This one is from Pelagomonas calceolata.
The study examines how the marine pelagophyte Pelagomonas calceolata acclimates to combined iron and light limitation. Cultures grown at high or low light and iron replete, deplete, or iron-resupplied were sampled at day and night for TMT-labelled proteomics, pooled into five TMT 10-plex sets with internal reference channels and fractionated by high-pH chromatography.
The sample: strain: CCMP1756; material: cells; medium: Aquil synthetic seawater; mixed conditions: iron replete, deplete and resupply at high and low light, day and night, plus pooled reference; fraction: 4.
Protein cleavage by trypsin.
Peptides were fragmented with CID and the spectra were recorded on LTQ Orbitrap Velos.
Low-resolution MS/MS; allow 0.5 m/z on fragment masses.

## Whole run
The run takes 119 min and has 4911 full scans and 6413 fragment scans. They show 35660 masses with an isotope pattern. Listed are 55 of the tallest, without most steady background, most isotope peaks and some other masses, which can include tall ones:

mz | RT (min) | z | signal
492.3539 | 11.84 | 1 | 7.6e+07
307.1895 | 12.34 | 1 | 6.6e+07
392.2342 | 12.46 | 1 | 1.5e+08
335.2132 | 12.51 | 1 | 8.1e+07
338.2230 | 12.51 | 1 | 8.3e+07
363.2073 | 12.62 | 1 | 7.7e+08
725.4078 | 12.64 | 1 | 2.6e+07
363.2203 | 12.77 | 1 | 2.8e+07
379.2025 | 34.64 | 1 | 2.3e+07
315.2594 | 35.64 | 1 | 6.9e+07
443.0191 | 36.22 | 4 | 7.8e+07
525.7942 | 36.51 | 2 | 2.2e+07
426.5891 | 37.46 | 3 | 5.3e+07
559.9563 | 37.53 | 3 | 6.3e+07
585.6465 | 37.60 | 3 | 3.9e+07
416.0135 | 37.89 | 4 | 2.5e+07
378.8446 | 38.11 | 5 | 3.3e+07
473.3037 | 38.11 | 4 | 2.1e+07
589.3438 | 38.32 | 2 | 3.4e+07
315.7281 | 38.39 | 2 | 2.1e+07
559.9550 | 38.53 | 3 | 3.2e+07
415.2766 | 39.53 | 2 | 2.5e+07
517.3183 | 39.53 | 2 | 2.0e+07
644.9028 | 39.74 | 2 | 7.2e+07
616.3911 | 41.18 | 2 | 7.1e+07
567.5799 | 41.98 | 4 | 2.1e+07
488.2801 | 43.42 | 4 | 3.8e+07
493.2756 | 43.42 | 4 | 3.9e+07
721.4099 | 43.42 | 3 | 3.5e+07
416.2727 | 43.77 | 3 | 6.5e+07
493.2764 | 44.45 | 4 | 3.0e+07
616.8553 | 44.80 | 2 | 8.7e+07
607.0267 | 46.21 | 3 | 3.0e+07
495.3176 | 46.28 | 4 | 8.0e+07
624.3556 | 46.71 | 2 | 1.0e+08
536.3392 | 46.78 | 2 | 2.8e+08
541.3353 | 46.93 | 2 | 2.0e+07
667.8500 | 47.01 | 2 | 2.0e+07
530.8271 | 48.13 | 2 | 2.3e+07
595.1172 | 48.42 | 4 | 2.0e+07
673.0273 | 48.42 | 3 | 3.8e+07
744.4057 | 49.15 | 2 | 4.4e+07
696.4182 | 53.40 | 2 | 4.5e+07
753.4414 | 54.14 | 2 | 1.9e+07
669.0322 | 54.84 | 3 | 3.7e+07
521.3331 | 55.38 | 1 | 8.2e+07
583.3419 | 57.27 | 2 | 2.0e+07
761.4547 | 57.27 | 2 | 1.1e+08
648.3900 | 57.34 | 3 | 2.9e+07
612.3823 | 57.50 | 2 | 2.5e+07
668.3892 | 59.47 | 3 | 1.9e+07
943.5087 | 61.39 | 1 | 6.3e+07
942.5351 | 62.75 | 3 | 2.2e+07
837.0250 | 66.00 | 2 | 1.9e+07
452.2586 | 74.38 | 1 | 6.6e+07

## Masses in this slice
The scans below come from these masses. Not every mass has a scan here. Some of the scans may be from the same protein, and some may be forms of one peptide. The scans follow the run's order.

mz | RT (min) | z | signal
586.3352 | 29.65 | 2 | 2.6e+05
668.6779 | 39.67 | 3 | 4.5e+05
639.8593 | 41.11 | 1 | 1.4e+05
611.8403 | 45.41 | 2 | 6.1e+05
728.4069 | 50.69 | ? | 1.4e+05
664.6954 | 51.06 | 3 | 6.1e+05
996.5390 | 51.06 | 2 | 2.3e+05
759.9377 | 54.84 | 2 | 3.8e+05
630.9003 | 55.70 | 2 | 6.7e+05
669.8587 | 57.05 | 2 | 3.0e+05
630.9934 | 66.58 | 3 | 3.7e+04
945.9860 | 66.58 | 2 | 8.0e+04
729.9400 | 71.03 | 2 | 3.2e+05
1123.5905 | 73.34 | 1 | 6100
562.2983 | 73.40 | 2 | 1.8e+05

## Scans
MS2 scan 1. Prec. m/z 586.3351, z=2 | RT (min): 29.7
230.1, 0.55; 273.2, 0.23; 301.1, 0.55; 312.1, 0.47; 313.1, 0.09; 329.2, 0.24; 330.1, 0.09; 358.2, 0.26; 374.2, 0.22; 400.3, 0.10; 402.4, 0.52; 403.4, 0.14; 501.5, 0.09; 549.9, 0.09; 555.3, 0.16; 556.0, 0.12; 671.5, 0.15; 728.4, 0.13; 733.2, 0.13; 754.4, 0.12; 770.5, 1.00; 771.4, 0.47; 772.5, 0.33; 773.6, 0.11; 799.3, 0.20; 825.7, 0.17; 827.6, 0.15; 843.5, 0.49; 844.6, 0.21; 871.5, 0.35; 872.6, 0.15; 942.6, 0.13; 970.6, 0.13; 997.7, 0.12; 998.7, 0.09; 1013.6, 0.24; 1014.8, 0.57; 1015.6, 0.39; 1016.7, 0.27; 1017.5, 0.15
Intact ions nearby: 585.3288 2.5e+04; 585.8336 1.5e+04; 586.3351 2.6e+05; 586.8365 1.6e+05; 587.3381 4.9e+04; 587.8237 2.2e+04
Interpreted peaks:
| m/z | ion |
|---|---|
| 273.2 | a1 |
| 301.1 | b1 |
| 329.2 | y3 |
| 374.2 | a2 |
| 400.3 | y4 |
| 402.4 | b2 |
| 403.4 | b2 13C |
| 555.3 | y6-17 |
| 671.5 | b5 |
| 754.4 | b6-18 |
| 770.5 | y8 |
| 771.4 | y8 13C |
| 843.5 | b7 |
| 844.6 | b7 13C |
| 871.5 | y9 |
| 872.6 | y9 13C |
| 997.7 | b9 |
| 998.7 | b9 13C |
Best hit: [TMT6plex]-ATPTATAPGR
Reliability: 99%
From: Bromo domain-containing protein (PECAL_6P04370, A0A8J2X2U7)

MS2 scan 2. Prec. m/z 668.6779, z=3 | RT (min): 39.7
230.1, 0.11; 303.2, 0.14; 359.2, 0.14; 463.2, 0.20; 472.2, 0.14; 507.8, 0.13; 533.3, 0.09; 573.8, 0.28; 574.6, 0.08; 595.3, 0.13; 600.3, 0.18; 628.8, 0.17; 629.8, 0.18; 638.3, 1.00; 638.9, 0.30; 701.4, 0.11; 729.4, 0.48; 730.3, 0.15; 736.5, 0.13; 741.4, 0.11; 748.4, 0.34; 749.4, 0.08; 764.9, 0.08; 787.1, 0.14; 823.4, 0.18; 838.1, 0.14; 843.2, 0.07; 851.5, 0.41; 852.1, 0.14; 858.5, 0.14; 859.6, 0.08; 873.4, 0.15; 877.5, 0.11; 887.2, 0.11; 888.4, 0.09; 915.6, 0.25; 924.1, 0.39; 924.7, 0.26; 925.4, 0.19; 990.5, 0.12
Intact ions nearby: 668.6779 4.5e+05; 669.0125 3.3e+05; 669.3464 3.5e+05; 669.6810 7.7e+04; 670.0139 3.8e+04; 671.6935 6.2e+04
Interpreted peaks:
| m/z | ion |
|---|---|
| 303.2 | y3 |
| 359.2 | b1 |
| 472.2 | b2 |
| 507.8 | b6(2+) |
| 533.3 | y5 |
| 573.8 | y10(2+) |
| 600.3 | b3 |
| 628.8 | b8(2+) |
| 638.3 | y11(2+) |
| 701.4 | a4 |
| 729.4 | b4 |
| 730.3 | b4 13C |
| 736.5 | b10(2+) |
| 748.4 | y7 |
| 749.4 | y7 13C |
| 787.1 | b11(2+) |
| 823.4 | y14(2+) |
| 843.2 | b12-17(2+) |
| 851.5 | b12(2+) |
| 858.5 | b5 |
| 859.6 | b5 13C |
| 877.5 | y8 |
| 887.2 | b13(2+) |
| 915.6 | b14(2+) |
| 990.5 | y9 |
Best hit: [TMT6plex]-ELQEERLESQTEAGR
Reliability: 99%
From: Uncharacterized protein (PECAL_2P19960, A0A8J2WHR1)

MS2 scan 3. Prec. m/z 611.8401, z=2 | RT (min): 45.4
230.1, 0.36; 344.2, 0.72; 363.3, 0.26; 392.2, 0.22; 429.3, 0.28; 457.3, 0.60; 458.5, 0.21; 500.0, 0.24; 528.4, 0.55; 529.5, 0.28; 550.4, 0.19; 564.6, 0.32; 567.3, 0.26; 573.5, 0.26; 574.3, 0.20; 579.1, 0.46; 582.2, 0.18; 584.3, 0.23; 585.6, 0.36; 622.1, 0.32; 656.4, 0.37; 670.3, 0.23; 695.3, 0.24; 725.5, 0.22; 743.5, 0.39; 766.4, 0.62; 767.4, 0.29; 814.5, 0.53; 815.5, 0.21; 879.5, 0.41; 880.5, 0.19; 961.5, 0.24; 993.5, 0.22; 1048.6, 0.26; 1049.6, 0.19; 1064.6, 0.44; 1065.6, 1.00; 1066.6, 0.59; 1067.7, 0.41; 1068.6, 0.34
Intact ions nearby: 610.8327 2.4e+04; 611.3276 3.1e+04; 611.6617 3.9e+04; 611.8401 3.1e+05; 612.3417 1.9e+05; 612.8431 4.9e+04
Interpreted peaks:
| m/z | ion |
|---|---|
| 344.2 | b1 |
| 392.2 | y3-17 |
| 429.3 | a2 |
| 457.3 | b2 |
| 458.5 | b2 13C |
| 528.4 | b3 |
| 567.3 | y5 |
| 656.4 | b4 |
| 695.3 | y6 |
| 725.5 | b5-18 |
| 743.5 | b5 |
| 766.4 | y7 |
| 767.4 | y7 13C |
| 814.5 | b6 |
| 815.5 | b6 13C |
| 879.5 | y8 |
| 880.5 | y8 13C |
| 961.5 | b7 |
| 1048.6 | b8 |
| 1049.6 | b8 13C |
Best hit: [TMT6plex]-NLAQSAFSR
Reliability: 99%
From: EF-hand domain-containing protein (PECAL_3P10180, A0A8J2WX70)

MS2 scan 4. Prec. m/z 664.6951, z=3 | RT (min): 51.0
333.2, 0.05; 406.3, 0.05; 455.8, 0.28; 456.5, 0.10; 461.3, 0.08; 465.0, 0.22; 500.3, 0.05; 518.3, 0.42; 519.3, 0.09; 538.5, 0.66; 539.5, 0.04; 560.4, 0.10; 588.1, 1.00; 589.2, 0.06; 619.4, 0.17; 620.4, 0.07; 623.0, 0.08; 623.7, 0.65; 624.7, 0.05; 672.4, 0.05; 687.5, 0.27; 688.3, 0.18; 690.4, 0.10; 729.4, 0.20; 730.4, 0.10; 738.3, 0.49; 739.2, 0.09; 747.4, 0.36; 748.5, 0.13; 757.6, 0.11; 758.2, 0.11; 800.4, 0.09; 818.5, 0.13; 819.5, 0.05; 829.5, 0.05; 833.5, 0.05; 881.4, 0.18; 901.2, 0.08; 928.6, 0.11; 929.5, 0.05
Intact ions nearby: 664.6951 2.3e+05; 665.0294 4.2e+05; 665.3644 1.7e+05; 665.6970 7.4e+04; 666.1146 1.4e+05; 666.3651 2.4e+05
Interpreted peaks:
| m/z | ion |
|---|---|
| 333.2 | y3 |
| 461.3 | y4 |
| 465.0 | b8(2+) |
| 500.3 | y5-18 |
| 518.3 | y5 |
| 519.3 | y5 13C |
| 538.5 | b9(2+) |
| 560.4 | b4 |
| 588.1 | b10(2+) |
| 619.4 | y6 |
| 620.4 | y6 13C |
| 623.7 | b11(2+) |
| 672.4 | y7-18 |
| 687.5 | b13(2+) |
| 690.4 | y7 |
| 729.4 | y8-18 |
| 738.3 | b14(2+) |
| 747.4 | y8 |
| 748.5 | y8 13C |
| 757.6 | b15-18(2+) |
| 800.4 | y9-18 |
| 818.5 | y9 |
| 819.5 | y9 13C |
| 829.5 | b7 |
| 881.4 | b17(2+) |
| 928.6 | b8 |
| 929.5 | b8 13C |
Best hit: [TMT6plex]-TSAAPATVFVAGATGQTGR
Reliability: 99%
From: NAD(P)-binding domain-containing protein (PCAL00307_LOCUS2133, A0A7S3ZL91)

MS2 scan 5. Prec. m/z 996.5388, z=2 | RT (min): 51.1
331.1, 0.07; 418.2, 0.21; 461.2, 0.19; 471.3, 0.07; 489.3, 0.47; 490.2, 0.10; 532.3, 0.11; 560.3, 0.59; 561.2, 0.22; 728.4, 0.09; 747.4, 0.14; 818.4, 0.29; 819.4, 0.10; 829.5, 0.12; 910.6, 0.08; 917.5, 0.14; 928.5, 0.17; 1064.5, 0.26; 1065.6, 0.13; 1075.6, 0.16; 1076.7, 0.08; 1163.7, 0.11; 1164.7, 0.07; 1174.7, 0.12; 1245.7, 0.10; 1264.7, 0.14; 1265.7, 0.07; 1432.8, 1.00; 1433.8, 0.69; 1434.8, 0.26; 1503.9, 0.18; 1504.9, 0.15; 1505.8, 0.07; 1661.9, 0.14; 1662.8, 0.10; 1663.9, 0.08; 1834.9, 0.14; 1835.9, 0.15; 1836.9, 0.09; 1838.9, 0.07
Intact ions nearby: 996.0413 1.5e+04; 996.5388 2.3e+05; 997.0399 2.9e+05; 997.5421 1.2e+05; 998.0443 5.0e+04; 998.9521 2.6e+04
Same neutral mass as scan 4, in a different charge state and at about the same time. The peaks in common include scan 4's b4, b7, b8, y4, y8 and y9.
Interpreted peaks:
| m/z | ion |
|---|---|
| 331.1 | b1 |
| 418.2 | b2 |
| 461.2 | y4 |
| 471.3 | b3-18 |
| 489.3 | b3 |
| 490.2 | b3 13C |
| 532.3 | a4 |
| 560.3 | b4 |
| 561.2 | b4 13C |
| 728.4 | b6 |
| 747.4 | y8 |
| 818.4 | y9 |
| 819.4 | y9 13C |
| 829.5 | b7 |
| 910.6 | b8-18 |
| 917.5 | y10 |
| 928.5 | b8 |
| 1064.5 | y11 |
| 1065.6 | y11 13C |
| 1075.6 | b9 |
| 1076.7 | b9 13C |
| 1163.7 | y12 |
| 1164.7 | y12 13C |
| 1174.7 | b10 |
| 1245.7 | b11 |
| 1264.7 | y13 |
| 1265.7 | y13 13C |
| 1432.8 | y15 |
| 1433.8 | y15 13C |
| 1503.9 | y16 |
| 1504.9 | y16 13C |
| 1661.9 | y18 |
| 1662.8 | y18 13C |
Best hit: [TMT6plex]-TSAAPATVFVAGATGQTGR
Reliability: 99%
From: NAD(P)-binding domain-containing protein (PCAL00307_LOCUS2133, A0A7S3ZL91)

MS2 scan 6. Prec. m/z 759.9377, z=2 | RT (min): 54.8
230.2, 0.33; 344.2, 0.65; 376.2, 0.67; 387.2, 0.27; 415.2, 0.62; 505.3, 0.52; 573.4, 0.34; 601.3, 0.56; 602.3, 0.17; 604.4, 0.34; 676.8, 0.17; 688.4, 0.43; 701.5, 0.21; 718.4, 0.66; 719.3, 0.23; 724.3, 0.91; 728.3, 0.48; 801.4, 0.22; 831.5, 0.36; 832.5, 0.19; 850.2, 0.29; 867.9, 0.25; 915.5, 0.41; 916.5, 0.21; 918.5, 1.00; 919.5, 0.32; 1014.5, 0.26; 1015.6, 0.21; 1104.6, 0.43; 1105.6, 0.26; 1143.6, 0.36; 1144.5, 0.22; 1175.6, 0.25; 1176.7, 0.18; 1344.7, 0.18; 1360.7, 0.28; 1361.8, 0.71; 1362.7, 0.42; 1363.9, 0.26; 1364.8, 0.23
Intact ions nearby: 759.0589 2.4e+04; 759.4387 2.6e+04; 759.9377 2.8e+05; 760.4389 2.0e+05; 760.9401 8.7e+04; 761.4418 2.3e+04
Interpreted peaks:
| m/z | ion |
|---|---|
| 344.2 | b1 |
| 376.2 | y1 |
| 387.2 | a2 |
| 415.2 | b2 |
| 505.3 | y2 |
| 573.4 | a3 |
| 601.3 | b3 |
| 602.3 | b3 13C |
| 604.4 | y3 |
| 688.4 | b4 |
| 718.4 | y4 |
| 719.3 | y4 13C |
| 801.4 | b5 |
| 831.5 | y5 |
| 832.5 | y5 13C |
| 915.5 | b6 |
| 916.5 | b6 13C |
| 918.5 | y6 |
| 919.5 | y6 13C |
| 1014.5 | b7 |
| 1015.6 | b7 13C |
| 1104.6 | y7 |
| 1105.6 | y7 13C |
| 1143.6 | b8 |
| 1144.5 | b8 13C |
| 1175.6 | y8 |
| 1176.7 | y8 13C |
Best hit: [TMT6plex]-NAWSLNVEK[TMT6plex]
Reliability: 99%
From: EF-hand domain-containing protein (PECAL_3P10180, A0A8J2WX70)

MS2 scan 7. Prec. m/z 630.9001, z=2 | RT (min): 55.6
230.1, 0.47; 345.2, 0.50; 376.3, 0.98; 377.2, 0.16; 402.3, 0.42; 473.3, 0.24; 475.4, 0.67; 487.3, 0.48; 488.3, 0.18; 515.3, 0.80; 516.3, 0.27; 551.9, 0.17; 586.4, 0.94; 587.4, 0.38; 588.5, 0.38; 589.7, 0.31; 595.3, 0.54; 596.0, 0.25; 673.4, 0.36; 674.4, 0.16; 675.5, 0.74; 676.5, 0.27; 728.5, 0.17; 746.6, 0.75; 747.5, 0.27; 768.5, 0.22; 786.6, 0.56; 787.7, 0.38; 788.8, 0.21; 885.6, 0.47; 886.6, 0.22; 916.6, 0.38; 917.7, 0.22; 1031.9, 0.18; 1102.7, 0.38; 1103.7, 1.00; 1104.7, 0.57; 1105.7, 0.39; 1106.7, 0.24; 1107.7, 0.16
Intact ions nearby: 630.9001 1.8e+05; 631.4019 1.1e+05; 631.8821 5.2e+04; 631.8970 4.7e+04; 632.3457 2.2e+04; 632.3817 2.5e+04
Interpreted peaks:
| m/z | ion |
|---|---|
| 345.2 | b1 |
| 376.3 | y1 |
| 377.2 | y1 13C |
| 402.3 | b2 |
| 475.4 | y2 |
| 487.3 | a3 |
| 515.3 | b3 |
| 516.3 | b3 13C |
| 586.4 | b4 |
| 587.4 | b4 13C |
| 588.5 | y3 |
| 673.4 | b5 |
| 674.4 | b5 13C |
| 675.5 | y4 |
| 676.5 | y4 13C |
| 728.5 | y5-18 |
| 746.6 | y5 |
| 747.5 | y5 13C |
| 768.5 | b6-18 |
| 786.6 | b6 |
| 885.6 | b7 |
| 886.6 | b7 13C |
| 916.6 | y7 |
| 917.7 | y7 13C |
Best hit: [TMT6plex]-DGLASLVK[TMT6plex]
Reliability: 99%
From: Bromo domain-containing protein (PECAL_6P04370, A0A8J2X2U7)

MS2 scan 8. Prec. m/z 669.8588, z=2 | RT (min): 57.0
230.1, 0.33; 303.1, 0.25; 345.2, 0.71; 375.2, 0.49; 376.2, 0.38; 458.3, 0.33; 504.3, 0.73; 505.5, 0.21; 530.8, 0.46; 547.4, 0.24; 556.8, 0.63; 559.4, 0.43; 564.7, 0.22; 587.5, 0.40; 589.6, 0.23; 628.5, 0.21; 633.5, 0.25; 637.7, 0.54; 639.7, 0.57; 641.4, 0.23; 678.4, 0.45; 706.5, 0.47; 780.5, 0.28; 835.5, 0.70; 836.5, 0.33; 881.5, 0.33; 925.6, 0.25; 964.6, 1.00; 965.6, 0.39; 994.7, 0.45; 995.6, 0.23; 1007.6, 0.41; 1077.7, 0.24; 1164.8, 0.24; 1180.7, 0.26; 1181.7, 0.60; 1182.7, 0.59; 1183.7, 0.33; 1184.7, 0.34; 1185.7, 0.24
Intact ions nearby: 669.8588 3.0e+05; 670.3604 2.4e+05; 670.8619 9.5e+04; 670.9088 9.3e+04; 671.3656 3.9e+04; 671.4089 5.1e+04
Interpreted peaks:
| m/z | ion |
|---|---|
| 345.2 | b1 |
| 375.2 | y3 |
| 458.3 | b2 |
| 504.3 | y4 |
| 505.5 | y4 13C |
| 559.4 | b3 |
| 633.5 | y5 |
| 706.5 | b4 |
| 780.5 | y6 |
| 835.5 | b5 |
| 836.5 | b5 13C |
| 881.5 | y7 |
| 964.6 | b6 |
| 965.6 | b6 13C |
| 994.7 | y8 |
| 995.6 | y8 13C |
| 1077.7 | b7 |
| 1164.8 | b8 |
Best hit: [TMT6plex]-DLTFEELSR
Reliability: 99%
From: EF-hand domain-containing protein (PECAL_3P10180, A0A8J2WX70)

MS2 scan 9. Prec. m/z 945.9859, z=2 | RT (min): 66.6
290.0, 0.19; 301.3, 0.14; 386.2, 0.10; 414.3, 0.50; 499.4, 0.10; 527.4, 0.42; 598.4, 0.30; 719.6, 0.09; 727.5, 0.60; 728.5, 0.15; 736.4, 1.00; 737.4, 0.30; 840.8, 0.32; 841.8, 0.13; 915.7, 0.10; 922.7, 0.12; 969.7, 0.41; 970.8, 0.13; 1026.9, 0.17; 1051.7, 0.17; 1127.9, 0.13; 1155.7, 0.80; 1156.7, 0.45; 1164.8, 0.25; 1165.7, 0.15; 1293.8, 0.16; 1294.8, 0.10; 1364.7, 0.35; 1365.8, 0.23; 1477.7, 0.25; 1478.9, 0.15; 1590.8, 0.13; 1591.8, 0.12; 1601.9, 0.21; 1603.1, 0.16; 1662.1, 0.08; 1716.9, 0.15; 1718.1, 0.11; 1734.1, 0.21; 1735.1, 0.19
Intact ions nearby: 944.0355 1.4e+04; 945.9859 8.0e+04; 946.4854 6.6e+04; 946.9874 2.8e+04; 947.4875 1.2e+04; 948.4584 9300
Interpreted peaks:
| m/z | ion |
|---|---|
| 290.0 | y2 |
| 301.3 | b1 |
| 386.2 | a2 |
| 414.3 | b2 |
| 499.4 | a3 |
| 527.4 | b3 |
| 598.4 | b4 |
| 727.5 | b5 |
| 728.5 | b5 13C |
| 736.4 | y6 |
| 737.4 | y6 13C |
| 840.8 | b6 |
| 841.8 | b6 13C |
| 922.7 | y8 |
| 969.7 | b7 |
| 970.8 | b7 13C |
| 1026.9 | b8 |
| 1051.7 | y9 |
| 1155.7 | b9 |
| 1156.7 | b9 13C |
| 1164.8 | y10 |
| 1165.7 | y10 13C |
| 1293.8 | y11 |
| 1294.8 | y11 13C |
| 1364.7 | y12 |
| 1365.8 | y12 13C |
| 1477.7 | y13 |
| 1478.9 | y13 13C |
| 1590.8 | y14 |
| 1591.8 | y14 13C |
| 1601.9 | b13 |
| 1716.9 | b14 |
| 1718.1 | b14 13C |
Best hit: [TMT6plex]-ALIAELEGEPSFDDR
Reliability: 99%
From: Bromo domain-containing protein (PECAL_6P04370, A0A8J2X2U7)

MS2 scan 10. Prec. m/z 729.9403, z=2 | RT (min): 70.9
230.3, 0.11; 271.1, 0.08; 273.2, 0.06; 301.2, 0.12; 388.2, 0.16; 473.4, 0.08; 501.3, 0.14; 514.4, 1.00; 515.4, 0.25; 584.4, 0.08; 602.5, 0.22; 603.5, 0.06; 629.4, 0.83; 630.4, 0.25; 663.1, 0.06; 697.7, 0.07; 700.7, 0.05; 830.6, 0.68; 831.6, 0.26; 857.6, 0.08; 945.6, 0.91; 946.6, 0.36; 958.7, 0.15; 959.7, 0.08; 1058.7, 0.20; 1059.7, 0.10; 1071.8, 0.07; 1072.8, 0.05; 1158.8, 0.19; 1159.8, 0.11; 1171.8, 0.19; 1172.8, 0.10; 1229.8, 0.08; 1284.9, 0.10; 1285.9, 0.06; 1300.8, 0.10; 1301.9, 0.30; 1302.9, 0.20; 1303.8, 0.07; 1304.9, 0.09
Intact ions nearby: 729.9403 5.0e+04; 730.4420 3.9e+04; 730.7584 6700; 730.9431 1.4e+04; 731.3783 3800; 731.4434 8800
Interpreted peaks:
| m/z | ion |
|---|---|
| 273.2 | a1 |
| 301.2 | b1 |
| 388.2 | b2 |
| 473.4 | a3 |
| 501.3 | b3 |
| 514.4 | y4 |
| 515.4 | y4 13C |
| 584.4 | b4-18 |
| 602.5 | b4 |
| 603.5 | b4 13C |
| 629.4 | y5 |
| 630.4 | y5 13C |
| 697.7 | b5-18 |
| 830.6 | b6 |
| 831.6 | b6 13C |
| 857.6 | y7 |
| 945.6 | b7 |
| 946.6 | b7 13C |
| 958.7 | y8 |
| 959.7 | y8 13C |
| 1058.7 | b8 |
| 1059.7 | b8 13C |
| 1071.8 | y9 |
| 1072.8 | y9 13C |
| 1158.8 | y10 |
| 1159.8 | y10 13C |
| 1171.8 | b9 |
| 1172.8 | b9 13C |
| 1284.9 | b10 |
| 1285.9 | b10 13C |
Best hit: [TMT6plex]-ASLTLDDLLLR
Reliability: 99%
From: Anoctamin transmembrane domain-containing protein (PCAL00307_LOCUS445, A0A7S4E2C5)

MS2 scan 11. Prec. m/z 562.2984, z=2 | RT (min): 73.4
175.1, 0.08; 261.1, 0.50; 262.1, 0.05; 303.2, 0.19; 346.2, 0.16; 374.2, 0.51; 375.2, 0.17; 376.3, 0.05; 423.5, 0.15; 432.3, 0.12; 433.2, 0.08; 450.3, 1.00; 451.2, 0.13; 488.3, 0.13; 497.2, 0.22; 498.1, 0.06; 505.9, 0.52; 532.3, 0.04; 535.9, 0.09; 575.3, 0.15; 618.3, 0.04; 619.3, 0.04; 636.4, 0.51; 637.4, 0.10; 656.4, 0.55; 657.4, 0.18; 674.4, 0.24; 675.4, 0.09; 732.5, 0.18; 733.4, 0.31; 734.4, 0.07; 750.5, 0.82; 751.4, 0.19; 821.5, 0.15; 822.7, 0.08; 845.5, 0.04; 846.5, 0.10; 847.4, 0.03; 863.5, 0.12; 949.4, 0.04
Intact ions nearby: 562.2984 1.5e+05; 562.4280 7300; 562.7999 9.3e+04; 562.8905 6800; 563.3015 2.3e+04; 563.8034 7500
Interpreted peaks:
| m/z | ion |
|---|---|
| 175.1 | y1 |
| 261.1 | b2 |
| 303.2 | y2 |
| 346.2 | a3 |
| 374.2 | b3 |
| 375.2 | b3 13C |
| 423.5 | y7-18(2+) |
| 432.3 | y7(2+) or y3-18 |
| 450.3 | y3 |
| 451.2 | y3 13C |
| 488.3 | b4 |
| 505.9 | y8(2+) |
| 532.3 | y4-17 |
| 575.3 | b5 |
| 618.3 | y5-18 |
| 636.4 | y5 |
| 637.4 | y5 13C |
| 656.4 | b6-18 |
| 674.4 | b6 |
| 675.4 | b6 13C |
| 732.5 | y6-18 |
| 733.4 | y6-17 |
| 734.4 | y6-17 13C |
| 750.5 | y6 |
| 751.4 | y6 13C |
| 821.5 | b7 |
| 845.5 | y7-18 |
| 846.5 | y7-17 |
| 847.4 | y7-17 13C |
| 863.5 | y7 |
| 949.4 | b8 |
Best hit: [Acetyl]-AFLNSVFQR
Reliability: 99%
From: Uncharacterized protein (PECAL_4P22510, A0A8J2SL02)

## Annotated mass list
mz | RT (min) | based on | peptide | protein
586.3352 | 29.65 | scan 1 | [TMT6plex]-ATPTATAPGR | Bromo domain-containing protein (A0A8J2X2U7)
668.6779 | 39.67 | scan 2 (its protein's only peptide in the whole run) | [TMT6plex]-ELQEERLESQTEAGR | Uncharacterized protein (A0A8J2WHR1) (rests on one peptide)
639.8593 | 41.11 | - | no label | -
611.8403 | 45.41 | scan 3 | [TMT6plex]-NLAQSAFSR | EF-hand domain-containing protein (A0A8J2WX70)
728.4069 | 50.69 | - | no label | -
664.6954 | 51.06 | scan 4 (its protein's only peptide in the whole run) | [TMT6plex]-TSAAPATVFVAGATGQTGR | NAD(P)-binding domain-containing protein (A0A7S3ZL91) (rests on one peptide)
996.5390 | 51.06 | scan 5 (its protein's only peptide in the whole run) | [TMT6plex]-TSAAPATVFVAGATGQTGR | NAD(P)-binding domain-containing protein (A0A7S3ZL91) (rests on one peptide)
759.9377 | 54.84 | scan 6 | [TMT6plex]-NAWSLNVEK[TMT6plex] | EF-hand domain-containing protein (A0A8J2WX70)
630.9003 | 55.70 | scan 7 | [TMT6plex]-DGLASLVK[TMT6plex] | Bromo domain-containing protein (A0A8J2X2U7)
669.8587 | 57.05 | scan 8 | [TMT6plex]-DLTFEELSR | EF-hand domain-containing protein (A0A8J2WX70)
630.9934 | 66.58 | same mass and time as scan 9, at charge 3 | [TMT6plex]-ALIAELEGEPSFDDR | Bromo domain-containing protein (A0A8J2X2U7)
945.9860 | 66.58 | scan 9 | [TMT6plex]-ALIAELEGEPSFDDR | Bromo domain-containing protein (A0A8J2X2U7)
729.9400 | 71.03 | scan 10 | [TMT6plex]-ASLTLDDLLLR | Anoctamin transmembrane domain-containing protein (A0A7S4E2C5)
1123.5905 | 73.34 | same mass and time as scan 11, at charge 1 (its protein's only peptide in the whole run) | [Acetyl]-AFLNSVFQR | Uncharacterized protein (A0A8J2SL02) (rests on one peptide)
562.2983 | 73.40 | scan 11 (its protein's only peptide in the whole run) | [Acetyl]-AFLNSVFQR | Uncharacterized protein (A0A8J2SL02) (rests on one peptide)

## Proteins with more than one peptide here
- Scans 1, 7 and 9: 3 peptides of Bromo domain-containing protein (PECAL_6P04370, A0A8J2X2U7). These scans cover residues 600-614, 693-700 and 1069-1078 of its 1498 residues.
- Scans 3, 6 and 8: 3 peptides of EF-hand domain-containing protein (PECAL_3P10180, A0A8J2WX70). These scans cover residues 812-820, 990-998 and 1676-1684 of its 1744 residues.